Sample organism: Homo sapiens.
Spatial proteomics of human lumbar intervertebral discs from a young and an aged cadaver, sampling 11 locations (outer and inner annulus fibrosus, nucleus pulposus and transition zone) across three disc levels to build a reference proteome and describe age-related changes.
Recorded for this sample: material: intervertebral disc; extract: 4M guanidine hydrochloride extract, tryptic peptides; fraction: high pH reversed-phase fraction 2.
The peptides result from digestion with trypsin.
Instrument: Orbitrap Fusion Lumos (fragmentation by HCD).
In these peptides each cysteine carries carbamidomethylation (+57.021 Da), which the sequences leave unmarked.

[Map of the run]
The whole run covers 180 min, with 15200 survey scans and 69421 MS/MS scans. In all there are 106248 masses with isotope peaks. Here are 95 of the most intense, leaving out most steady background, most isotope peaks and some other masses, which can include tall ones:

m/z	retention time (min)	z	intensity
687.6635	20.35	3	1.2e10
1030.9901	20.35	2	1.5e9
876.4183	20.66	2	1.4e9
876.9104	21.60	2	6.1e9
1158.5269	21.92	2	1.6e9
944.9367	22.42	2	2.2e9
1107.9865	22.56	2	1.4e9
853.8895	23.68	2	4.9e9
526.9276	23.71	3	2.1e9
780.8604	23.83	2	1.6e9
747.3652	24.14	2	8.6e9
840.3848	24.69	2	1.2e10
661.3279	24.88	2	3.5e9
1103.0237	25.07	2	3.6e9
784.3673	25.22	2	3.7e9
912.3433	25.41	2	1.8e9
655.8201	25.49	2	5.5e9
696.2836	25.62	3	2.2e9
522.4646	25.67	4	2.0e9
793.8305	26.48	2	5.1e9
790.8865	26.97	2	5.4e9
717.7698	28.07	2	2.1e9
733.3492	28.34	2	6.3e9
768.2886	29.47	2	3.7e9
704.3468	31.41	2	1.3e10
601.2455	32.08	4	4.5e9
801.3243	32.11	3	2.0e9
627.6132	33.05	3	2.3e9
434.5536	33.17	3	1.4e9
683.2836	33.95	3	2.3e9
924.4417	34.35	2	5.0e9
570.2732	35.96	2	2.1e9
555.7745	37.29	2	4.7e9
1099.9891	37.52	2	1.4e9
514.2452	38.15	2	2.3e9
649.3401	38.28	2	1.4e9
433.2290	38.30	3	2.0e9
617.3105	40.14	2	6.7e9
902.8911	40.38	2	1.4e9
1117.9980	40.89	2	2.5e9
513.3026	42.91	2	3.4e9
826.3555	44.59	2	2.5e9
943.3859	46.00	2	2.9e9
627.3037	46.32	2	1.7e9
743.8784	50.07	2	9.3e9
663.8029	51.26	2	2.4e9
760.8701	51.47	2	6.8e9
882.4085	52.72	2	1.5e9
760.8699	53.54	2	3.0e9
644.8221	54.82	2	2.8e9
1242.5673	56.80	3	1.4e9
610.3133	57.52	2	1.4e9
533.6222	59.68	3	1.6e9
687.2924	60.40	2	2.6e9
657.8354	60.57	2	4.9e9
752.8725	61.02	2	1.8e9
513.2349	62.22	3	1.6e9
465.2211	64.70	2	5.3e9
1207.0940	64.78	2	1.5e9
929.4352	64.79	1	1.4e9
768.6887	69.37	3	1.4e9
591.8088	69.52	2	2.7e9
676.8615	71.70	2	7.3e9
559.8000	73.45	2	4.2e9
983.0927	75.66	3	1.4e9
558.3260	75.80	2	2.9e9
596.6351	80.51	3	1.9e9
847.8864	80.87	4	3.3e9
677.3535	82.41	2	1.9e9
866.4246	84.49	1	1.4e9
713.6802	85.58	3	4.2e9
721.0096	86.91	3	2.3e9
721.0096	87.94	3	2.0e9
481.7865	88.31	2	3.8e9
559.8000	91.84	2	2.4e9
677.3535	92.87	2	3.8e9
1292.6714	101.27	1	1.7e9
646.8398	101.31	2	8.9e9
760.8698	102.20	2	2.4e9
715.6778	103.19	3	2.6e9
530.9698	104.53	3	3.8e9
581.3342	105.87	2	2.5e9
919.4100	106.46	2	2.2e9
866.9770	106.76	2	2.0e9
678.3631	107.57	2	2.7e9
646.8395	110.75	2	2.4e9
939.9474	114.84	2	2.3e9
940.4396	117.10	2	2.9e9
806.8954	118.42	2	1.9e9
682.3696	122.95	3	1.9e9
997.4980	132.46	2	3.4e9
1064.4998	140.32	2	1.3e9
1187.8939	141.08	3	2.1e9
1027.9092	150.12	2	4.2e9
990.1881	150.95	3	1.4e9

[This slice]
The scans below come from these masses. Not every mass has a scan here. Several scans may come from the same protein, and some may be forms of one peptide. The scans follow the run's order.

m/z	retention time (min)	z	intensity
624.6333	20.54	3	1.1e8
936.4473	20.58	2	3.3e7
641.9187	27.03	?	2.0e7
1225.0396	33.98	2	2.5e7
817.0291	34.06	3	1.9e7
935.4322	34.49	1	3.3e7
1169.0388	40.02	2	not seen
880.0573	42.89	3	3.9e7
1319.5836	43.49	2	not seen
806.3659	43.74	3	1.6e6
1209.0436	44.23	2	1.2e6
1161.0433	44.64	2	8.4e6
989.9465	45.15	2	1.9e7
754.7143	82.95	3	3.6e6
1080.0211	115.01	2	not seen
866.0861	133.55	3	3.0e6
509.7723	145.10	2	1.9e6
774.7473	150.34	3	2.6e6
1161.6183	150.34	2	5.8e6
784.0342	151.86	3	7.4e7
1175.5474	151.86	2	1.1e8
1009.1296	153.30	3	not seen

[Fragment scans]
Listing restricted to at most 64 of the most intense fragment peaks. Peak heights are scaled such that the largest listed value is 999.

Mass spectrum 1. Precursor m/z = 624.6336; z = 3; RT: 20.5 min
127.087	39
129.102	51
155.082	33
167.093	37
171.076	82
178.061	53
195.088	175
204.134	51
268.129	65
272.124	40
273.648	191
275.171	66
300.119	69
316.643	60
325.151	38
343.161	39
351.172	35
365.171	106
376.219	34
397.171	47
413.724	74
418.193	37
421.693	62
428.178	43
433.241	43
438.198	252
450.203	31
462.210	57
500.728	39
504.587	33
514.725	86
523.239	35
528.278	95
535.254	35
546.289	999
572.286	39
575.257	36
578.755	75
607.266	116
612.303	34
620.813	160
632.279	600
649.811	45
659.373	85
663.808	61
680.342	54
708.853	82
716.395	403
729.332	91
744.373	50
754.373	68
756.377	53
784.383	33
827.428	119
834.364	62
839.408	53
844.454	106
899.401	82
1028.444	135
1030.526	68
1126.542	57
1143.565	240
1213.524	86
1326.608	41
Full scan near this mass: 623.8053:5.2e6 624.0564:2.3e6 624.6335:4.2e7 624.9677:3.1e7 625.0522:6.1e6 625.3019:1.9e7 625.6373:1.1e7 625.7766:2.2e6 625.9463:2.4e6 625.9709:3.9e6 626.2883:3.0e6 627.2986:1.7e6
Possible peptides:
1. GHP[Oxidation]GPP[Oxidation]GPP[Oxidation]GEQGLP[Oxidation]GTAGK - 70%
Protein: Collagen alpha-2(XI) chain (COL11A2, P13942), if the peptide is right
Peaks accounted for: 204.13 = y2+, 275.17 = y3+, 376.22 = y4+, 433.24 = y5+, 546.29 = y6+, 273.65 = y6++, 659.37 = y7+, 716.40 = y8+, 844.45 = y9+, 1030.53 = y11+, 1143.57 = y12+, 572.29 = y12++, 620.81 = y13++, 754.37 = y16++, 839.41 = y18++, 195.09 = b2+, 462.21 = b5+, 575.26 = b6+, 632.28 = b7+, 316.64 = b7++, 729.33 = b8+, 365.17 = b8++, 421.69 = b9++, 899.40 = b10+, 450.20 = b10++, 1028.44 = b11+, 514.73 = b11++, 578.76 = b12++, 1213.52 = b13+, 607.27 = b13++, 1326.61 = b14+, 663.81 = b14++, 129.10 = y1-H2O+, 528.28 = y6-H2O+, 827.43 = y9-NH3+, 413.72 = y9-H2O++, 1126.54 = y12-NH3+, 612.30 = y13-NH3++, 167.09 = a2+, 127.09 = internal-GP-CO, 155.08 = internal-GP, 171.08 = internal-P[Oxidation]G, 268.13 = internal-P[Oxidation]GP, 272.12 = internal-P[Oxidation]GT, 300.12 = internal-P[Oxidation]GE, 325.15 = internal-GPP[Oxidation]G, 343.16 = internal-P[Oxidation]GTA, 397.17 = internal-PP[Oxidation]GE, 428.18 = internal-P[Oxidation]GEQ, 438.20 = internal-P[Oxidation]GPP[Oxidation]G, 535.25 = internal-P[Oxidation]GPP[Oxidation]GP

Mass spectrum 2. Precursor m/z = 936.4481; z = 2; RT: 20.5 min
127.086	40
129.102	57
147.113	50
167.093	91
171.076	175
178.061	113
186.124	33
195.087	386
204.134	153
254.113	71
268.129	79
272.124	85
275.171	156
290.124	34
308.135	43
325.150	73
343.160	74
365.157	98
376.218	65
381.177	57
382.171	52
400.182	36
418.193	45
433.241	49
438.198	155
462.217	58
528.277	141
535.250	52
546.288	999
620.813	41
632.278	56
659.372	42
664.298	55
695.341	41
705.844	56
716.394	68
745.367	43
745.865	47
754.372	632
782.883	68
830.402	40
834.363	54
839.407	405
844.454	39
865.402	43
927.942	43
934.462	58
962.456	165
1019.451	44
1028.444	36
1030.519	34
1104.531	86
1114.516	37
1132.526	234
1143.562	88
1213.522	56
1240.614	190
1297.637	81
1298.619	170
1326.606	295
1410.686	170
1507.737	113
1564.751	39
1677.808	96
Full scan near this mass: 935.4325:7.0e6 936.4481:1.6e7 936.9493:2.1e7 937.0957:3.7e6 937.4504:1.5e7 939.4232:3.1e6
Possible peptides:
1. GHP[Oxidation]GPP[Oxidation]GPP[Oxidation]GEQGLP[Oxidation]GTAGK - 90%
Protein: Collagen alpha-2(XI) chain (COL11A2, P13942)
Peaks accounted for: 147.11 = y1+, 204.13 = y2+, 275.17 = y3+, 376.22 = y4+, 433.24 = y5+, 546.29 = y6+, 659.37 = y7+, 716.39 = y8+, 844.45 = y9+, 1030.52 = y11+, 1143.56 = y12+, 1240.61 = y13+, 620.81 = y13++, 1297.64 = y14+, 1410.69 = y15+, 705.84 = y15++, 1507.74 = y16+, 754.37 = y16++, 1564.75 = y17+, 782.88 = y17++, 1677.81 = y18+, 839.41 = y18++, 195.09 = b2+, 308.14 = b3+, 365.16 = b4+, 632.28 = b7+, 1028.44 = b11+, 1213.52 = b13+, 1326.61 = b14+, 129.10 = y1-H2O+, 186.12 = y2-H2O+, 528.28 = y6-H2O+, 745.37 = y16-H2O++, 745.87 = y16-NH3++, 830.40 = y18-H2O++, 290.12 = b3-H2O+, 167.09 = a2+, 1298.62 = a14+, 927.94 = precursor-NH3++, 171.08 = internal-P[Oxidation]G, 254.11 = internal-P[Oxidation]GT-H2O, 268.13 = internal-P[Oxidation]GP, 272.12 = internal-P[Oxidation]GT, 325.15 = internal-GPP[Oxidation]G, 343.16 = internal-P[Oxidation]GTA, 381.18 = internal-P[Oxidation]GPP[Oxidation], 400.18 = internal-P[Oxidation]GTAG, 438.20 = internal-P[Oxidation]GPP[Oxidation]G, 535.25 = internal-P[Oxidation]GPP[Oxidation]GP

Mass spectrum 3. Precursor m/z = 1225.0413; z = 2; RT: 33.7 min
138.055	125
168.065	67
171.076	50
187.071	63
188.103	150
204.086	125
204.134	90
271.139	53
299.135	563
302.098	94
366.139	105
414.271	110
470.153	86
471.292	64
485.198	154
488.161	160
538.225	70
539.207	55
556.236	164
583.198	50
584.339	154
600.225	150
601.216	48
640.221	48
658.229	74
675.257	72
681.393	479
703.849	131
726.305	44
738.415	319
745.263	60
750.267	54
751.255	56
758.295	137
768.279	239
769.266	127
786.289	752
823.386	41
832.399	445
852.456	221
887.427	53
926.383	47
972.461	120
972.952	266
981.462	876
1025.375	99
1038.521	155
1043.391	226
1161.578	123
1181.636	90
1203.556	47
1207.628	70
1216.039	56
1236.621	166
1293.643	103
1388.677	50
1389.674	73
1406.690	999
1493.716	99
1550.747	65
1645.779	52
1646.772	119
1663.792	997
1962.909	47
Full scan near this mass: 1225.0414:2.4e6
Possible peptides:
1. GEDGEP[Oxidation]GQP[Oxidation]GSP[Oxidation]GPTGENGPP[Oxidation]GPLGK - 75%
Protein: Collagen alpha-2(XI) chain (COL11A2, P13942), if the peptide is right
Peaks accounted for: 204.13 = y2+, 414.27 = y4+, 471.29 = y5+, 584.34 = y6+, 681.39 = y7+, 738.42 = y8+, 852.46 = y9+, 1038.52 = y11+, 1236.62 = y13+, 1293.64 = y14+, 1406.69 = y15+, 703.85 = y15++, 1493.72 = y16+, 1550.75 = y17+, 1663.79 = y18+, 832.40 = y18++, 981.46 = y21++, 187.07 = b2+, 302.10 = b3+, 488.16 = b5+, 658.23 = b7+, 786.29 = b8+, 1043.39 = b11+, 1388.68 = y15-H2O+, 1389.67 = y15-NH3+, 1645.78 = y18-H2O+, 1646.77 = y18-NH3+, 887.43 = y19-H2O++, 972.46 = y21-H2O++, 972.95 = y21-NH3++, 470.15 = b5-H2O+, 583.20 = b6-H2O+, 640.22 = b7-H2O+, 768.28 = b8-H2O+, 769.27 = b8-NH3+, 1025.38 = b11-H2O+, 758.30 = a8+, 1216.04 = precursor-H2O++, 171.08 = internal-P[Oxidation]G, 299.14 = internal-P[Oxidation]GQ, 556.24 = internal-P[Oxidation]GQP[Oxidation]GS

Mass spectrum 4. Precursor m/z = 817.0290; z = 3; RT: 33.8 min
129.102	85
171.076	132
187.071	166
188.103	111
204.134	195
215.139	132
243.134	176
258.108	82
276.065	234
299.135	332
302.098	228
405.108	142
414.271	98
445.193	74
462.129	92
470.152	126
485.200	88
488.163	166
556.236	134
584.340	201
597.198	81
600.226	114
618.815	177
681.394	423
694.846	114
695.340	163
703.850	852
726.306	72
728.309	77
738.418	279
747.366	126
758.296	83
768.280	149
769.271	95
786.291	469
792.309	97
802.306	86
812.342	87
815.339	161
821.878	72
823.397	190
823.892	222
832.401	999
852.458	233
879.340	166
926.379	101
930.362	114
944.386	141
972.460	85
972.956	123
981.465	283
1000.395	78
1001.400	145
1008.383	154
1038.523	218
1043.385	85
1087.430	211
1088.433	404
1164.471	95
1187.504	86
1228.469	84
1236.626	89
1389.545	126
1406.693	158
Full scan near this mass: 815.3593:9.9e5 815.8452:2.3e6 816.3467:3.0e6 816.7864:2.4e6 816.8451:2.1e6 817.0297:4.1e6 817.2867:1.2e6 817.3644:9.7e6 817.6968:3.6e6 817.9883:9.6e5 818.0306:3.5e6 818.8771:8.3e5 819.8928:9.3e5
Possible peptides:
1. GEDGEP[Oxidation]GQP[Oxidation]GSP[Oxidation]GPTGENGPP[Oxidation]GPLGK - 70%
Protein: Collagen alpha-2(XI) chain (COL11A2, P13942), if the peptide is right
Peaks accounted for: 204.13 = y2+, 414.27 = y4+, 584.34 = y6+, 681.39 = y7+, 738.42 = y8+, 852.46 = y9+, 1038.52 = y11+, 1236.63 = y13+, 618.82 = y13++, 1406.69 = y15+, 703.85 = y15++, 747.37 = y16++, 832.40 = y18++, 981.47 = y21++, 187.07 = b2+, 302.10 = b3+, 488.16 = b5+, 786.29 = b8+, 1043.39 = b11+, 129.10 = y1-H2O+, 694.85 = y15-H2O++, 695.34 = y15-NH3++, 823.40 = y18-H2O++, 823.89 = y18-NH3++, 972.46 = y21-H2O++, 972.96 = y21-NH3++, 470.15 = b5-H2O+, 768.28 = b8-H2O+, 769.27 = b8-NH3+, 758.30 = a8+, 171.08 = internal-P[Oxidation]G, 258.11 = internal-P[Oxidation]GS, 299.14 = internal-P[Oxidation]GQ, 556.24 = internal-P[Oxidation]GQP[Oxidation]GS

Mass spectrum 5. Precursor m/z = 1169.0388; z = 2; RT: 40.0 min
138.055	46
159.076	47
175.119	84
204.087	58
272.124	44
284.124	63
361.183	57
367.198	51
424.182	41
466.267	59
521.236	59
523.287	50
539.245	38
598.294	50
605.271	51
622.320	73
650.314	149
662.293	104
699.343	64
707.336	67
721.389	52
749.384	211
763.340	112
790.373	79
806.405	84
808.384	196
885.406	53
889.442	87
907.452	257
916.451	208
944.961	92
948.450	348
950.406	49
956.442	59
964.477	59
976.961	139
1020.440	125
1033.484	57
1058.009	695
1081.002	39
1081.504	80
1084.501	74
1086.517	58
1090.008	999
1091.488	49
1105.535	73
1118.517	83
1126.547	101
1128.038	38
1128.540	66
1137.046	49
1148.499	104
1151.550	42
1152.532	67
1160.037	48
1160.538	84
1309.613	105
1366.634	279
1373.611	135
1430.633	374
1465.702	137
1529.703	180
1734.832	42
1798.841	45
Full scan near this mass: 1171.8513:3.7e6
Possible peptides:
1. TGP[Oxidation]P[Oxidation]GPP[Oxidation]GVVGPQGAAGETGPM[Oxidation]GER - 55%
2. TGP[Oxidation]P[Oxidation]GPP[Oxidation]GVVGPQGAAGETGP[Oxidation]MGER - 20%
Protein: Collagen alpha-2(XI) chain (COL11A2, P13942), if the peptide is right
Peaks accounted for (best match): 175.12 = y1+, 361.18 = y3+, 605.27 = y5+, 662.29 = y6+, 763.34 = y7+, 1020.44 = y10+, 1091.49 = y11+, 1148.50 = y12+, 1373.61 = y14+, 1430.63 = y15+, 1529.70 = y16+, 1798.84 = y19+, 948.45 = y20++, 976.96 = y21++, 1033.48 = y22++, 1090.01 = y23++, 1118.52 = y24++, 159.08 = b2+, 272.12 = b3+, 539.25 = b6+, 808.38 = b9+, 907.45 = b10+, 964.48 = b11+, 598.29 = y6-CH4SO+, 699.34 = y7-CH4SO+, 885.41 = y9-CH4SO+, 956.44 = y10-CH4SO+, 1084.50 = y12-CH4SO+, 1309.61 = y14-CH4SO+, 1366.63 = y15-CH4SO+, 1465.70 = y16-CH4SO+, 1734.83 = y19-CH4SO+, 916.45 = y20-CH4SO++, 944.96 = y21-CH4SO++, 1058.01 = y23-CH4SO++, 1081.00 = y23-H2O++, 1081.50 = y23-NH3++, 1086.52 = y24-CH4SO++, 424.18 = b5-H2O+, 521.24 = b6-H2O+, 790.37 = b9-H2O+, 889.44 = b10-H2O+, 1137.05 = precursor-CH4SO++, 1160.04 = precursor-H2O++, 1160.54 = precursor-NH3++, 284.12 = internal-GP[Oxidation]P[Oxidation], 367.20 = internal-PP[Oxidation]GV, 466.27 = internal-PP[Oxidation]GVV, 523.29 = internal-PP[Oxidation]GVVG

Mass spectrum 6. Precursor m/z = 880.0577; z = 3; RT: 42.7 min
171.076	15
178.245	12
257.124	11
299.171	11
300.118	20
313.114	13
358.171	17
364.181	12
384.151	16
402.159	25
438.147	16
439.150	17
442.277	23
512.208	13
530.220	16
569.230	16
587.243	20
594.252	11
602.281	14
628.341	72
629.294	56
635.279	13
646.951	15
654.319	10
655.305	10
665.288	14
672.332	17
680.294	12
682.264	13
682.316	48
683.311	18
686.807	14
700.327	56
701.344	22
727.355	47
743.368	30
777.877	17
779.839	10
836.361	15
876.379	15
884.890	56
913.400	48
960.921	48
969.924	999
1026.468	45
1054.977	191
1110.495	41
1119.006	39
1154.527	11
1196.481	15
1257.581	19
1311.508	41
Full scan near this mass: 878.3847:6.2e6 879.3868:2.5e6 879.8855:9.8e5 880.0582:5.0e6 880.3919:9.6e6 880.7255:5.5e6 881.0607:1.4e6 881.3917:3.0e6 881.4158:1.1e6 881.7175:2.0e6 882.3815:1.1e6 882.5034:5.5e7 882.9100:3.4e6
Possible peptides:
1. GDTGAQGLP[Oxidation]GPP[Oxidation]GEDGERGDDGEIGPR - 90%
Protein: Collagen alpha-2(XI) chain (COL11A2, P13942)
Peaks accounted for: 442.28 = y4+, 628.34 = y6+, 743.37 = y7+, 1257.58 = y12+, 629.29 = y12++, 686.81 = y13++, 779.84 = y15++, 836.36 = y16++, 884.89 = y17++, 913.40 = y18++, 969.92 = y19++, 1026.47 = y20++, 1054.98 = y21++, 1119.01 = y22++, 1154.53 = y23++, 402.16 = b5+, 530.22 = b6+, 587.24 = b7+, 700.33 = b8+, 876.38 = y17-NH3++, 960.92 = y19-H2O++, 1110.50 = y22-NH3++, 313.11 = b4-H2O+, 384.15 = b5-H2O+, 512.21 = b6-H2O+, 569.23 = b7-H2O+, 682.32 = b8-H2O+, 672.33 = a8+, 171.08 = internal-P[Oxidation]G, 257.12 = internal-GAQ, 299.17 = internal-QGL, 300.12 = internal-P[Oxidation]GE, 358.17 = internal-TGAQ

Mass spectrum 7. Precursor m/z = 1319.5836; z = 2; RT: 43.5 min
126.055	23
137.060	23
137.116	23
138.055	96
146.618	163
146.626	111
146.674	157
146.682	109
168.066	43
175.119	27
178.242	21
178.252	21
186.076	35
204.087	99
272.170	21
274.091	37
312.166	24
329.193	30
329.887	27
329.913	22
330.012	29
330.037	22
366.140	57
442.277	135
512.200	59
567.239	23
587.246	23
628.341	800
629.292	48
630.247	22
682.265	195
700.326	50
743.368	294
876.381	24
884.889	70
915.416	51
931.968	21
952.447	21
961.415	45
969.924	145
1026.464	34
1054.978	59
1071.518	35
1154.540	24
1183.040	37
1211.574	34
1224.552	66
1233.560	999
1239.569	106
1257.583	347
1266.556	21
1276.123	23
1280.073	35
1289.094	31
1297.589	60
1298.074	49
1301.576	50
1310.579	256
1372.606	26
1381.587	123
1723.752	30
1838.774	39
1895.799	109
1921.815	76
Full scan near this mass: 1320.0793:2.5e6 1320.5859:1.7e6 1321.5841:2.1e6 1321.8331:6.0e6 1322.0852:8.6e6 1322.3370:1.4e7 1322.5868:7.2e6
Same neutral mass as scan 6, at another charge. Recurring here: scan 6's y4+, y6+, y7+, y12+, y17++, y19++, y20++ and y21++.
Possible peptides:
1. GDTGAQGLP[Oxidation]GPP[Oxidation]GEDGERGDDGEIGPR - 70%
Protein: Collagen alpha-2(XI) chain (COL11A2, P13942), if the peptide is right
Peaks accounted for: 175.12 = y1+, 272.17 = y2+, 329.19 = y3+, 442.28 = y4+, 628.34 = y6+, 743.37 = y7+, 915.42 = y9+, 1071.52 = y10+, 1257.58 = y12+, 1372.61 = y13+, 884.89 = y17++, 969.92 = y19++, 1026.46 = y20++, 1054.98 = y21++, 1183.04 = y24++, 1233.56 = y25++, 587.25 = b7+, 700.33 = b8+, 1266.56 = b14+, 1381.59 = b15+, 1723.75 = b18+, 1895.80 = b20+, 312.17 = y3-NH3+, 1239.57 = y12-H2O+, 876.38 = y17-NH3++, 1921.82 = y19-NH3+, 961.42 = y19-NH3++, 1224.55 = y25-H2O++, 1310.58 = precursor-H2O++, 512.20 = internal-PP[Oxidation]GED, 567.24 = internal-P[Oxidation]GPP[Oxidation]GE

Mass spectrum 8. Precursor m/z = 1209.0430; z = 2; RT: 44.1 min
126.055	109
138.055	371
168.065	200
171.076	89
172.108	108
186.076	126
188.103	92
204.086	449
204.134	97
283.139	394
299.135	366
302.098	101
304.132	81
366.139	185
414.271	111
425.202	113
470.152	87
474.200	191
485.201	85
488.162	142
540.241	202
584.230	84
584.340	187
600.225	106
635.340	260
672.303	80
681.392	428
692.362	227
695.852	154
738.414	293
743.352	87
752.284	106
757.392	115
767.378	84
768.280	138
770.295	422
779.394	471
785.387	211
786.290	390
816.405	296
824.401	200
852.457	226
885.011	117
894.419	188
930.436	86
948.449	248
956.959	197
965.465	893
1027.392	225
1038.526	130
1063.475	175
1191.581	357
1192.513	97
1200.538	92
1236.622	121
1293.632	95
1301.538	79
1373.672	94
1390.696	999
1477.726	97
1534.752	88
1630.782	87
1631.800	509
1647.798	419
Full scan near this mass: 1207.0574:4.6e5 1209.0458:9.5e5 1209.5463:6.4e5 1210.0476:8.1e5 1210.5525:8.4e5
Possible peptides:
1. GEDGEPGQP[Oxidation]GSPGPTGENGPP[Oxidation]GPLGK - 40%
2. GEDGEP[Oxidation]GQPGSPGPTGENGPP[Oxidation]GPLGK - 30%
Protein: Collagen alpha-2(XI) chain (COL11A2, P13942), if the peptide is right
Peaks accounted for (best match): 204.13 = y2+, 414.27 = y4+, 584.34 = y6+, 681.39 = y7+, 738.41 = y8+, 852.46 = y9+, 1038.53 = y11+, 1236.62 = y13+, 1293.63 = y14+, 1390.70 = y15+, 695.85 = y15++, 1477.73 = y16+, 1534.75 = y17+, 1647.80 = y18+, 824.40 = y18++, 965.47 = y21++, 302.10 = b3+, 488.16 = b5+, 770.30 = b8+, 1027.39 = b11+, 1373.67 = y15-NH3+, 1630.78 = y18-NH3+, 956.96 = y21-NH3++, 470.15 = b5-H2O+, 752.28 = b8-H2O+, 1200.54 = precursor-NH3++, 171.08 = internal-P[Oxidation]G, 283.14 = internal-PGQ, 299.14 = internal-GQP[Oxidation], 540.24 = internal-PGQP[Oxidation]GS

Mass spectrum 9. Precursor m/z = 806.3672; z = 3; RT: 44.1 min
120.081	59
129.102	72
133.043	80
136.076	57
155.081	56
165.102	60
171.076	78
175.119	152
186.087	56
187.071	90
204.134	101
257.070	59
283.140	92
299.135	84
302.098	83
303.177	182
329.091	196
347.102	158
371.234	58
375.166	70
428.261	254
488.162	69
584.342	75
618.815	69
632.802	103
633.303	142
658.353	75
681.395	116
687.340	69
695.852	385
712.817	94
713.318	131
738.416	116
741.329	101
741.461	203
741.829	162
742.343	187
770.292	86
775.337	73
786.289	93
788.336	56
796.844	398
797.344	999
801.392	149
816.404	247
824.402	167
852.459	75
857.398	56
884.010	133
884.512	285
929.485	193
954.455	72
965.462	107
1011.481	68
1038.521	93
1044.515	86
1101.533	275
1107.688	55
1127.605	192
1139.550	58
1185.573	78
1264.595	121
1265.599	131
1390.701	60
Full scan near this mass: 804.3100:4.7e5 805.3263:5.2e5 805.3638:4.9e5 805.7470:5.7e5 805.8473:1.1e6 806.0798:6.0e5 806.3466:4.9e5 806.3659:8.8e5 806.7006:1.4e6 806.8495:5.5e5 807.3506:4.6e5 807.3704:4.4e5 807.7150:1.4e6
Possible peptides:
1. GEDGEP[Oxidation]GQPGSPGPTGENGPP[Oxidation]GPLGK - 40%
2. GEDGEPGQP[Oxidation]GSPGPTGENGPP[Oxidation]GPLGK - 25%
Protein: Collagen alpha-2(XI) chain (COL11A2, P13942), if the peptide is right
Peaks accounted for (best match): 204.13 = y2+, 584.34 = y6+, 681.40 = y7+, 738.42 = y8+, 852.46 = y9+, 1038.52 = y11+, 618.82 = y13++, 1390.70 = y15+, 695.85 = y15++, 816.40 = y18++, 965.46 = y21++, 187.07 = b2+, 302.10 = b3+, 488.16 = b5+, 786.29 = b8+, 129.10 = y1-H2O+, 687.34 = y15-NH3++, 283.14 = internal-GQP, 299.14 = internal-P[Oxidation]GQ

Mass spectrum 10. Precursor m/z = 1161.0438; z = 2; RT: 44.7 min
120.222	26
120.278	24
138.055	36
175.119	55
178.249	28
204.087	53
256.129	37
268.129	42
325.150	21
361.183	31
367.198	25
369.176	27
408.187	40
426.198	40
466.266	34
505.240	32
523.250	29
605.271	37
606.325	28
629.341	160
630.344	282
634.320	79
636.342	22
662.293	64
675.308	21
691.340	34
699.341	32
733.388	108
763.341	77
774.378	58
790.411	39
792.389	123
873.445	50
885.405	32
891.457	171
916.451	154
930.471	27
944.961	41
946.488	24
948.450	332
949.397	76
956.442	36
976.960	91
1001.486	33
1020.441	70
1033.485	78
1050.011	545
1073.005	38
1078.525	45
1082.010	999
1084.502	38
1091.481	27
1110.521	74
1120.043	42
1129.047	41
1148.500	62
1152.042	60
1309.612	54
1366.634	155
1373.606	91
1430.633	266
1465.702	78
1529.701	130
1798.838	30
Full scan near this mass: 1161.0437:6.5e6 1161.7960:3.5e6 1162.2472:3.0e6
Possible peptides:
1. TGPP[Oxidation]GPP[Oxidation]GVVGPQGAAGETGPM[Oxidation]GER - 55%
2. TGPP[Oxidation]GPP[Oxidation]GVVGPQGAAGETGP[Oxidation]MGER - 15%
Protein: Collagen alpha-2(XI) chain (COL11A2, P13942), if the peptide is right
Peaks accounted for (best match): 175.12 = y1+, 361.18 = y3+, 605.27 = y5+, 662.29 = y6+, 763.34 = y7+, 949.40 = y9+, 1020.44 = y10+, 1091.48 = y11+, 1148.50 = y12+, 1373.61 = y14+, 1430.63 = y15+, 1529.70 = y16+, 1798.84 = y19+, 948.45 = y20++, 976.96 = y21++, 1033.49 = y22++, 1082.01 = y23++, 1110.52 = y24++, 256.13 = b3+, 369.18 = b4+, 426.20 = b5+, 523.25 = b6+, 792.39 = b9+, 891.46 = b10+, 699.34 = y7-CH4SO+, 885.41 = y9-CH4SO+, 956.44 = y10-CH4SO+, 1084.50 = y12-CH4SO+, 1309.61 = y14-CH4SO+, 1366.63 = y15-CH4SO+, 1465.70 = y16-CH4SO+, 916.45 = y20-CH4SO++, 944.96 = y21-CH4SO++, 1001.49 = y22-CH4SO++, 1050.01 = y23-CH4SO++, 1073.01 = y23-H2O++, 1078.53 = y24-CH4SO++, 408.19 = b5-H2O+, 505.24 = b6-H2O+, 675.31 = b8-H2O+, 774.38 = b9-H2O+, 873.45 = b10-H2O+, 930.47 = b11-H2O+, 1129.05 = precursor-CH4SO++, 1152.04 = precursor-H2O++, 268.13 = internal-GPP[Oxidation], 325.15 = internal-GPP[Oxidation]G, 367.20 = internal-PP[Oxidation]GV, 466.27 = internal-PP[Oxidation]GVV

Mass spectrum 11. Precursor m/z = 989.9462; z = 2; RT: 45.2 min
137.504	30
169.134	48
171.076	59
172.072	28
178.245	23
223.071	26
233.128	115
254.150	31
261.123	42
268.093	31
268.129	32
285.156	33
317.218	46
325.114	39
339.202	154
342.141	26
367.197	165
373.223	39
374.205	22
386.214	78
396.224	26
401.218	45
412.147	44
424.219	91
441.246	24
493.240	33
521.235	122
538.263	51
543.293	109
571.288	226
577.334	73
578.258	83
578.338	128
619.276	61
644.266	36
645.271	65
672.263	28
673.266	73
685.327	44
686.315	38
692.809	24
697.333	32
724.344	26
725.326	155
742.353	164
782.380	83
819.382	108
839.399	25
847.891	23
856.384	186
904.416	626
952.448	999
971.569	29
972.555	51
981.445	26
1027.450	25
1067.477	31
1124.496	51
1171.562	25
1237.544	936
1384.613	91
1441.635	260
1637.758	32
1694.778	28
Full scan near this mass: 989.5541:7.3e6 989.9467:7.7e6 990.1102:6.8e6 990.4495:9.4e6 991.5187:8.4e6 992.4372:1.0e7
Possible peptides:
1. GNP[Oxidation]GPVGFP[Oxidation]GDP[Oxidation]GPP[Oxidation]GEGGPR - 75%
Protein: Collagen alpha-2(XI) chain (COL11A2, P13942), if the peptide is right
Peaks accounted for: 386.21 = y4+, 685.33 = y7+, 782.38 = y8+, 839.40 = y9+, 952.45 = y10+, 1067.48 = y11+, 1124.50 = y12+, 1237.54 = y13+, 619.28 = y13++, 1384.61 = y14+, 692.81 = y14++, 1441.64 = y15+, 1637.76 = y17+, 819.38 = y17++, 1694.78 = y18+, 847.89 = y18++, 904.42 = y19++, 172.07 = b2+, 342.14 = b4+, 538.26 = b6+, 742.35 = b8+, 1027.45 = b11+, 268.09 = b3-NH3+, 325.11 = b4-NH3+, 521.24 = b6-NH3+, 578.26 = b7-NH3+, 724.34 = b8-H2O+, 725.33 = b8-NH3+, 171.08 = internal-P[Oxidation]G, 233.13 = internal-FP[Oxidation]-CO, 254.15 = internal-GPV, 261.12 = internal-FP[Oxidation], 268.13 = internal-P[Oxidation]GP, 367.20 = internal-P[Oxidation]GPV, 401.22 = internal-PVGF, 424.22 = internal-P[Oxidation]GPVG, 571.29 = internal-P[Oxidation]GPVGF

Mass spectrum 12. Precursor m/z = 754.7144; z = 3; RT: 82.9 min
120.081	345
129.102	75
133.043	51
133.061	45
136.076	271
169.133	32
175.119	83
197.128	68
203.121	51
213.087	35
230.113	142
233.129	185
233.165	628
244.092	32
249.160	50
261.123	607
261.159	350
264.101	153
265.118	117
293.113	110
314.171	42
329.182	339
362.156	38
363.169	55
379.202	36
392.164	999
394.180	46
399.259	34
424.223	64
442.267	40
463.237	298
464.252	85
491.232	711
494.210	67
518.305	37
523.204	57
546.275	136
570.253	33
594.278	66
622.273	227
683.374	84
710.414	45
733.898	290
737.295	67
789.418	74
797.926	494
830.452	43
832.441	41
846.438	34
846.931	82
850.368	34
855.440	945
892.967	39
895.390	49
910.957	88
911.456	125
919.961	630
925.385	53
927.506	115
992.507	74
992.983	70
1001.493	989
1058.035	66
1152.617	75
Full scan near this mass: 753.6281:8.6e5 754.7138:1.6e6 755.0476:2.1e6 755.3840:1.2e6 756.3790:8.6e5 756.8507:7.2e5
Possible peptides:
1. FLYEDQTGRPQPPSQPVFR - 99%
Protein: Collagen alpha-2(XI) chain (COL11A2, P13942)
Peaks accounted for: 175.12 = y1+, 518.31 = y4+, 830.45 = y7+, 927.51 = y8+, 464.25 = y8++, 1152.62 = y10+, 683.37 = y12++, 733.90 = y13++, 797.93 = y14++, 855.44 = y15++, 919.96 = y16++, 1001.49 = y17++, 1058.04 = y18++, 261.16 = b2+, 424.22 = b3+, 789.42 = y14-NH3++, 846.44 = y15-H2O++, 846.93 = y15-NH3++, 910.96 = y16-H2O++, 911.46 = y16-NH3++, 992.98 = y17-NH3++, 233.17 = a2+, 169.13 = internal-PV-CO, 197.13 = internal-PV, 230.11 = internal-QT, 244.09 = internal-DQ, 265.12 = internal-YE-CO, 293.11 = internal-YE, 120.08 = F immonium, 136.08 = Y immonium

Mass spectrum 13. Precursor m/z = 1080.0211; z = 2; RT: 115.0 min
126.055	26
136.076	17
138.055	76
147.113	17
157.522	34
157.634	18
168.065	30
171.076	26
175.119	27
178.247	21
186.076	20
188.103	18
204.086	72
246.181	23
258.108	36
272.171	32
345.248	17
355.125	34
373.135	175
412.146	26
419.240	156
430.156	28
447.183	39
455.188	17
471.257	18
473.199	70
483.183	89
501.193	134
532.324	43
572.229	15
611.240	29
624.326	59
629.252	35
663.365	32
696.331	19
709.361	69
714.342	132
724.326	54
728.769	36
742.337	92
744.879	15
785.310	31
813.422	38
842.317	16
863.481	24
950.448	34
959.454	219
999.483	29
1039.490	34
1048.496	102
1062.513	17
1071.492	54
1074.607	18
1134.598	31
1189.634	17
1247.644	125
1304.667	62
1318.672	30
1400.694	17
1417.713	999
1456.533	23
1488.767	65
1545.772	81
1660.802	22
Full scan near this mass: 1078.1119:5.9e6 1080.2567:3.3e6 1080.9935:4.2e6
Possible peptides:
1. AGLP[Oxidation]GSDGAP[Oxidation]GP[Oxidation]P[Oxidation]GTSLMLPFR - 70%
Protein: Collagen alpha-2(XI) chain (COL11A2, P13942), if the peptide is right
Peaks accounted for: 175.12 = y1+, 419.24 = y3+, 532.32 = y4+, 663.37 = y5+, 863.48 = y7+, 1134.60 = y10+, 1247.64 = y11+, 624.33 = y11++, 1304.67 = y12+, 1417.71 = y13+, 709.36 = y13++, 744.88 = y14++, 1545.77 = y15+, 1660.80 = y16+, 959.45 = y19++, 742.34 = b9+, 1400.69 = y13-NH3+, 950.45 = y19-H2O++, 724.33 = b9-H2O+, 714.34 = a9+, 171.08 = internal-P[Oxidation]G, 258.11 = internal-P[Oxidation]GS, 373.14 = internal-P[Oxidation]GSD, 430.16 = internal-P[Oxidation]GSDG, 501.19 = internal-P[Oxidation]GSDGA

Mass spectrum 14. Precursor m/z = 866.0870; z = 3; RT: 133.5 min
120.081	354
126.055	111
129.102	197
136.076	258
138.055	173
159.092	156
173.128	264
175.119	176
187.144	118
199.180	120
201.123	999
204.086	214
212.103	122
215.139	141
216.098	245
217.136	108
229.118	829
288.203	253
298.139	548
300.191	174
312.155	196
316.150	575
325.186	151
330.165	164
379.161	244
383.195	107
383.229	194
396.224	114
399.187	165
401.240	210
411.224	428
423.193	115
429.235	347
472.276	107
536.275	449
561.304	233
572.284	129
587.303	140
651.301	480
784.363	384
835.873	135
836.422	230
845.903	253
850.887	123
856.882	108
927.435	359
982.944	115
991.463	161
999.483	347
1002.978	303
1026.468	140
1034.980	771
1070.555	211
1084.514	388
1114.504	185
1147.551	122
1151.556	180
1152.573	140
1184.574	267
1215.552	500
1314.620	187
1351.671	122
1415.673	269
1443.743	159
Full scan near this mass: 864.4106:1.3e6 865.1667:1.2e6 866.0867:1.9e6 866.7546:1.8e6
Possible peptides:
1. VESLVSQYFQTVTDYGKDLM[Oxidation]EK - 99%
Protein: Apolipoprotein A-II (APOA2, P02652)
Peaks accounted for: 423.19 = y3+, 536.28 = y4+, 651.30 = y5+, 836.42 = y7+, 999.48 = y8+, 1114.50 = y9+, 1215.55 = y10+, 1314.62 = y11+, 1415.67 = y12+, 845.90 = y14++, 927.44 = y15++, 991.46 = y16++, 1034.98 = y17++, 1084.51 = y18++, 1184.57 = y20++, 229.12 = b2+, 316.15 = b3+, 429.24 = b4+, 129.10 = y1-H2O+, 472.28 = y4-CH4SO+, 587.30 = y5-CH4SO+, 1151.56 = y10-CH4SO+, 1351.67 = y12-CH4SO+, 982.94 = y16-NH3++, 1002.98 = y17-CH4SO++, 1026.47 = y17-NH3++, 1152.57 = y20-CH4SO++, 298.14 = b3-H2O+, 411.22 = b4-H2O+, 201.12 = a2+, 401.24 = a4+, 216.10 = internal-SQ, 300.19 = internal-SLV, 312.16 = internal-ESL-H2O, 330.17 = internal-ESL, 379.16 = internal-SQY, 120.08 = F immonium, 136.08 = Y immonium

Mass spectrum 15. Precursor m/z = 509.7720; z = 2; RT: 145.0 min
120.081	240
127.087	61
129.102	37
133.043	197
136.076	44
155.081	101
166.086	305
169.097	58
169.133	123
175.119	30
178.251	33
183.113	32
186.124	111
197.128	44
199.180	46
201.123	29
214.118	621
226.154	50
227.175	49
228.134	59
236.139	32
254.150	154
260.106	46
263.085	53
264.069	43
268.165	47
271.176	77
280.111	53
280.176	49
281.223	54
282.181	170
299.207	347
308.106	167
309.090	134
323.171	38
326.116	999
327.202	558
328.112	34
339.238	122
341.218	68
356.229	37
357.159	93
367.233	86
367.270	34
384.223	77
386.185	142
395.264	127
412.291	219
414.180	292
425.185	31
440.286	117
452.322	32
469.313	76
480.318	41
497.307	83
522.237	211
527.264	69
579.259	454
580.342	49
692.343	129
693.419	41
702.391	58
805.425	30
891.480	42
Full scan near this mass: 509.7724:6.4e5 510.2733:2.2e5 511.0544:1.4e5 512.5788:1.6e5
Possible peptides:
1. GGVLLGPVCF - 99%
Protein: Collagen alpha-2(XI) chain (COL11A2, P13942)
Peaks accounted for: 166.09 = y1+, 326.12 = y2+, 425.19 = y3+, 522.24 = y4+, 579.26 = y5+, 692.34 = y6+, 805.43 = y7+, 214.12 = b3+, 327.20 = b4+, 440.29 = b5+, 497.31 = b6+, 308.11 = y2-H2O+, 186.12 = a3+, 299.21 = a4+, 412.29 = a5+, 469.31 = a6+, 127.09 = internal-GP-CO, 155.08 = internal-GP, 169.13 = internal-PV-CO, 197.13 = internal-PV, 199.18 = internal-LL-CO, 227.18 = internal-LL, 254.15 = internal-GPV, 260.11 = internal-VC, 268.17 = internal-LGP, 357.16 = internal-PVC, 367.23 = internal-LGPV, 414.18 = internal-GPVC, 120.08 = F immonium, 133.04 = C(cam) immonium

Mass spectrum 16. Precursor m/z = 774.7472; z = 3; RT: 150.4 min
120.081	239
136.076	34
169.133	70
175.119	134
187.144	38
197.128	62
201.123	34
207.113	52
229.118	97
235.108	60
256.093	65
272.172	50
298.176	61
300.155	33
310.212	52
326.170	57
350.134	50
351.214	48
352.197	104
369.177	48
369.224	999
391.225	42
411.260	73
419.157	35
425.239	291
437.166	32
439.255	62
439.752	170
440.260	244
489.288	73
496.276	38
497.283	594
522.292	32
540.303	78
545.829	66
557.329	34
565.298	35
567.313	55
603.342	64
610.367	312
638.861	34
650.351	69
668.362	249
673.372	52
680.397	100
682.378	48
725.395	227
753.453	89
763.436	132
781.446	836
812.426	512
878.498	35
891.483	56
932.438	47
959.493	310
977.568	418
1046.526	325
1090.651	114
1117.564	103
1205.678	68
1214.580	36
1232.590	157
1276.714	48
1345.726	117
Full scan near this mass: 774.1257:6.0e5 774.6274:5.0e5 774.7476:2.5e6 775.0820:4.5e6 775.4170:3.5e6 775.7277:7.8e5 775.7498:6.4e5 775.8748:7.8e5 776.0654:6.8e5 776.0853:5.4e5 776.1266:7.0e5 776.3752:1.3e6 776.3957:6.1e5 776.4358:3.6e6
Possible peptides:
1. TPVLEQLPVLDASFSDLGAPPR - 90%
2. PTVLEQLPVLDASFSDLGAPPR - 5%
Protein: Collagen alpha-2(XI) chain (COL11A2, P13942)
Peaks accounted for (best match): 175.12 = y1+, 272.17 = y2+, 369.22 = y3+, 440.26 = y4+, 497.28 = y5+, 610.37 = y6+, 725.40 = y7+, 812.43 = y8+, 959.49 = y9+, 1046.53 = y10+, 1117.56 = y11+, 1232.59 = y12+, 298.18 = b3+, 411.26 = b4+, 540.30 = b5+, 668.36 = b6+, 781.45 = b7+, 878.50 = b8+, 977.57 = b9+, 1090.65 = b10+, 1205.68 = b11+, 1276.71 = b12+, 351.21 = y3-H2O+, 352.20 = y3-NH3+, 1214.58 = y12-H2O+, 522.29 = b5-H2O+, 650.35 = b6-H2O+, 763.44 = b7-H2O+, 1345.73 = b13-H2O+, 753.45 = a7+, 169.13 = internal-PV-CO, 197.13 = internal-PV, 201.12 = internal-LD-CO, 207.11 = internal-SF-CO, 229.12 = internal-LD, 235.11 = internal-SF, 300.16 = internal-LDA, 310.21 = internal-PVL, 350.13 = internal-FSD, 425.24 = internal-PVLD, 437.17 = internal-SFSD, 439.26 = internal-PVLE, 496.28 = internal-PVLDA, 567.31 = internal-PVLEQ, 680.40 = internal-PVLEQL, 120.08 = F immonium

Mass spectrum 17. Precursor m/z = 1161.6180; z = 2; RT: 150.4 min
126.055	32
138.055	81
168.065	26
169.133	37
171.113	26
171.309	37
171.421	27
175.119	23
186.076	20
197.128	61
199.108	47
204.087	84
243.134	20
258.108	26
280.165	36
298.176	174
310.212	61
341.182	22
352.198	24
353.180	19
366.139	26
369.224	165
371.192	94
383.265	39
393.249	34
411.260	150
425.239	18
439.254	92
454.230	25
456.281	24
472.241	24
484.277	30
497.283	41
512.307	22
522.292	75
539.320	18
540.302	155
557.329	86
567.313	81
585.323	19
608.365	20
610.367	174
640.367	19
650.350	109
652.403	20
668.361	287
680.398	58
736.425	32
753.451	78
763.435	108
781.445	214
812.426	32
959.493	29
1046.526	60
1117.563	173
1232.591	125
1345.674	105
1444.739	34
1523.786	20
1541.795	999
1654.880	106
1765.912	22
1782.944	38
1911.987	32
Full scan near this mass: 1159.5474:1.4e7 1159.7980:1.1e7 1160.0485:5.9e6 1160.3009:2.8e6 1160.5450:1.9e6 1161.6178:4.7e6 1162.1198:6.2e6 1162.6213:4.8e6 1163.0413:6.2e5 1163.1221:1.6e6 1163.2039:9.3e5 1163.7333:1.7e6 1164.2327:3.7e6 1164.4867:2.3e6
Same neutral mass as scan 16, at another charge and at about the same time. The peaks in common include that scan's y3+, y5+, y6+, y8+, y9+, y10+, y11+ and y12+.
Possible peptides:
1. TPVLEQLPVLDASFSDLGAPPR - 99%
Protein: Collagen alpha-2(XI) chain (COL11A2, P13942)
Peaks accounted for: 175.12 = y1+, 369.22 = y3+, 497.28 = y5+, 610.37 = y6+, 812.43 = y8+, 959.49 = y9+, 1046.53 = y10+, 1117.56 = y11+, 1232.59 = y12+, 1345.67 = y13+, 1444.74 = y14+, 1541.80 = y15+, 1654.88 = y16+, 1782.94 = y17+, 1911.99 = y18+, 199.11 = b2+, 298.18 = b3+, 411.26 = b4+, 540.30 = b5+, 668.36 = b6+, 781.45 = b7+, 352.20 = y3-NH3+, 1523.79 = y15-H2O+, 1765.91 = y17-NH3+, 280.17 = b3-H2O+, 393.25 = b4-H2O+, 522.29 = b5-H2O+, 650.35 = b6-H2O+, 763.44 = b7-H2O+, 171.11 = a2+, 383.27 = a4+, 512.31 = a5+, 640.37 = a6+, 753.45 = a7+, 169.13 = internal-PV-CO, 197.13 = internal-PV, 243.13 = internal-LE, 258.11 = internal-EQ, 310.21 = internal-PVL, 353.18 = internal-LEQ-H2O, 371.19 = internal-LEQ, 425.24 = internal-PVLD, 439.25 = internal-PVLE, 484.28 = internal-LEQL, 567.31 = internal-PVLEQ, 680.40 = internal-PVLEQL

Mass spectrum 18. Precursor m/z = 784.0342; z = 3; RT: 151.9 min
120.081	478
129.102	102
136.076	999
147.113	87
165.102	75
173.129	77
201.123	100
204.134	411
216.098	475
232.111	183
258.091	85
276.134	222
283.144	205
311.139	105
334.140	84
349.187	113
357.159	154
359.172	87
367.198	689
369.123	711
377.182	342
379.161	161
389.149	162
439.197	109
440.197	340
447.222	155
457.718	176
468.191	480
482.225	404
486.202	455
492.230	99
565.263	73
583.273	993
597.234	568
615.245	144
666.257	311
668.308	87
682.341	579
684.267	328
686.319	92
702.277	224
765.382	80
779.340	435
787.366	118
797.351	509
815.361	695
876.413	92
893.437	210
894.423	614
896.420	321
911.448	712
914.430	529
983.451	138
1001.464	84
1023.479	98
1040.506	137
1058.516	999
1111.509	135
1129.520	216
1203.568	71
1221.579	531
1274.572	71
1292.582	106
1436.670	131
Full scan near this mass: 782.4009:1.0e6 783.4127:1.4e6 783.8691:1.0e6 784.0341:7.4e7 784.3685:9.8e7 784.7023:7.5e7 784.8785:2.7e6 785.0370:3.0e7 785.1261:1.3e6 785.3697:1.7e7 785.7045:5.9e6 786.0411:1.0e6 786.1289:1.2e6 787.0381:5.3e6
Possible peptides:
1. EPCVESLVSQYFQTVTDYGK - 99%
Protein: Apolipoprotein A-II (APOA2, P02652)
Peaks accounted for: 147.11 = y1+, 204.13 = y2+, 367.20 = y3+, 482.23 = y4+, 583.27 = y5+, 682.34 = y6+, 911.45 = y8+, 1058.52 = y9+, 1221.58 = y10+, 1436.67 = y12+, 486.20 = b4+, 615.25 = b5+, 702.28 = b6+, 815.36 = b7+, 914.43 = b8+, 1001.46 = b9+, 1129.52 = b10+, 1292.58 = b11+, 129.10 = y1-H2O+, 349.19 = y3-H2O+, 565.26 = y5-H2O+, 765.38 = y7-H2O+, 893.44 = y8-H2O+, 894.42 = y8-NH3+, 447.22 = y8-H2O++, 1040.51 = y9-H2O+, 1203.57 = y10-H2O+, 369.12 = b3-H2O+, 468.19 = b4-H2O+, 597.23 = b5-H2O+, 684.27 = b6-H2O+, 797.35 = b7-H2O+, 896.42 = b8-H2O+, 983.45 = b9-H2O+, 1111.51 = b10-H2O+, 1274.57 = b11-H2O+, 787.37 = a7+, 173.13 = internal-SL-CO, 201.12 = internal-SL, 216.10 = internal-SQ, 258.09 = internal-PC, 276.13 = internal-FQ, 283.14 = internal-YF-CO, 311.14 = internal-YF, 357.16 = internal-PCV, 359.17 = internal-FQT-H2O, 377.18 = internal-FQT, 379.16 = internal-SQY, 389.15 = internal-CVE, 439.20 = internal-QYF, 686.32 = internal-PCVESL, 120.08 = F immonium, 136.08 = Y immonium

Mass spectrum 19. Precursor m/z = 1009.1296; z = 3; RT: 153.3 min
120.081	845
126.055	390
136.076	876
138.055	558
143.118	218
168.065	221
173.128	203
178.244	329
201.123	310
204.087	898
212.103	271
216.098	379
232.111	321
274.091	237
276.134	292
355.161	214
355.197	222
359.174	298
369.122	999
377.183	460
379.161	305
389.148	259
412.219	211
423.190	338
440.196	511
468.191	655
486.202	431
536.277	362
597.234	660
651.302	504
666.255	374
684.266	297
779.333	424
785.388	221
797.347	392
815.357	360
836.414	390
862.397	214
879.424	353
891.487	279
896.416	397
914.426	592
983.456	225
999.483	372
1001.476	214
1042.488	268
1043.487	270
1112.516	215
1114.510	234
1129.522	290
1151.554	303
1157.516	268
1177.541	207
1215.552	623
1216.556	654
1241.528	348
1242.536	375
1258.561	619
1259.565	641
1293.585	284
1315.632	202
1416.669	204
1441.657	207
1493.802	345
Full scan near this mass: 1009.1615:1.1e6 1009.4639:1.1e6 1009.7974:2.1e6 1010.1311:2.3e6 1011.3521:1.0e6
Relative to scan 14, the neutral mass is about 429.13 Da heavier. Recurring here: that scan's y3+, y4+ and y5+.
Possible peptides:
1. EPCVESLVSQYFQTVTDYGK[Carbamyl]DLM[Oxidation]EK - 90%
Protein: Apolipoprotein A-II (APOA2, P02652)
Peaks accounted for: 423.19 = y3+, 536.28 = y4+, 651.30 = y5+, 879.42 = y7+, 1042.49 = y8+, 1157.52 = y9+, 1258.56 = y10+, 486.20 = b4+, 815.36 = b7+, 914.43 = b8+, 1129.52 = b10+, 862.40 = y7-NH3+, 1241.53 = y10-NH3+, 1441.66 = y12-NH3+, 369.12 = b3-H2O+, 468.19 = b4-H2O+, 597.23 = b5-H2O+, 684.27 = b6-H2O+, 797.35 = b7-H2O+, 896.42 = b8-H2O+, 983.46 = b9-H2O+, 1293.59 = b22-NH3++, 173.13 = internal-SL-CO, 201.12 = internal-SL, 216.10 = internal-SQ, 276.13 = internal-FQ, 359.17 = internal-FQT-H2O, 377.18 = internal-FQT, 379.16 = internal-SQY, 389.15 = internal-CVE, 120.08 = F immonium, 136.08 = Y immonium, 1043.49 = y8+ isotope, 1242.54 = y10-NH3+ isotope, 1259.57 = y10+ isotope

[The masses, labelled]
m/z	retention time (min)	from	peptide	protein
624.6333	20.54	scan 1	GHP[Oxidation]GPP[Oxidation]GPP[Oxidation]GEQGLP[Oxidation]GTAGK (uncertain)	COL11A2, if the peptide is right
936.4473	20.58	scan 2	GHP[Oxidation]GPP[Oxidation]GPP[Oxidation]GEQGLP[Oxidation]GTAGK	COL11A2
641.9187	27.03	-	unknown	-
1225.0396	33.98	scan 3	GEDGEP[Oxidation]GQP[Oxidation]GSP[Oxidation]GPTGENGPP[Oxidation]GPLGK (uncertain)	COL11A2, if the peptide is right
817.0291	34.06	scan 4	GEDGEP[Oxidation]GQP[Oxidation]GSP[Oxidation]GPTGENGPP[Oxidation]GPLGK (uncertain)	COL11A2, if the peptide is right
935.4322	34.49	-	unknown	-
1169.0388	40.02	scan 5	TGP[Oxidation]P[Oxidation]GPP[Oxidation]GVVGPQGAAGETGPM[Oxidation]GER (uncertain)	COL11A2, if the peptide is right
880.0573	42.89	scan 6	GDTGAQGLP[Oxidation]GPP[Oxidation]GEDGERGDDGEIGPR	COL11A2
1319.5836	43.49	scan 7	GDTGAQGLP[Oxidation]GPP[Oxidation]GEDGERGDDGEIGPR (uncertain)	COL11A2, if the peptide is right
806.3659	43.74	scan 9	GEDGEP[Oxidation]GQPGSPGPTGENGPP[Oxidation]GPLGK (only a guess)	COL11A2, if the peptide is right
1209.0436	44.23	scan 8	GEDGEPGQP[Oxidation]GSPGPTGENGPP[Oxidation]GPLGK (only a guess)	COL11A2, if the peptide is right
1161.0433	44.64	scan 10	TGPP[Oxidation]GPP[Oxidation]GVVGPQGAAGETGPM[Oxidation]GER (uncertain)	COL11A2, if the peptide is right
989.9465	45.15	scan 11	GNP[Oxidation]GPVGFP[Oxidation]GDP[Oxidation]GPP[Oxidation]GEGGPR (uncertain)	COL11A2, if the peptide is right
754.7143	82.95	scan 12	FLYEDQTGRPQPPSQPVFR	COL11A2
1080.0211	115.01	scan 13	AGLP[Oxidation]GSDGAP[Oxidation]GP[Oxidation]P[Oxidation]GTSLMLPFR (uncertain)	COL11A2, if the peptide is right
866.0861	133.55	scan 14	VESLVSQYFQTVTDYGKDLM[Oxidation]EK	APOA2
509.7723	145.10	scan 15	GGVLLGPVCF	COL11A2
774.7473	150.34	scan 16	TPVLEQLPVLDASFSDLGAPPR	COL11A2
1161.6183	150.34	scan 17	TPVLEQLPVLDASFSDLGAPPR	COL11A2
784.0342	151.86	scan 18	EPCVESLVSQYFQTVTDYGK	APOA2
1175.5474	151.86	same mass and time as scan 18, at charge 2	EPCVESLVSQYFQTVTDYGK	APOA2
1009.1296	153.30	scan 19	EPCVESLVSQYFQTVTDYGK[Carbamyl]DLM[Oxidation]EK	APOA2

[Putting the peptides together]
- Scans 2, 6, 12, 15, 16 and 17: 5 peptides of Collagen alpha-2(XI) chain (COL11A2, P13942). These scans cover residues 122-140, 574-600, 943-962, 1702-1723 and 1725-1734 of its 1736 residues. Scans 1, 3, 4, 5, 7, 8, 9, 10, 11 and 13 may belong here too.
- Scans 14, 18 and 19: 3 peptides of Apolipoprotein A-II (APOA2, P02652). These scans cover residues 27-51 of its 100 residues.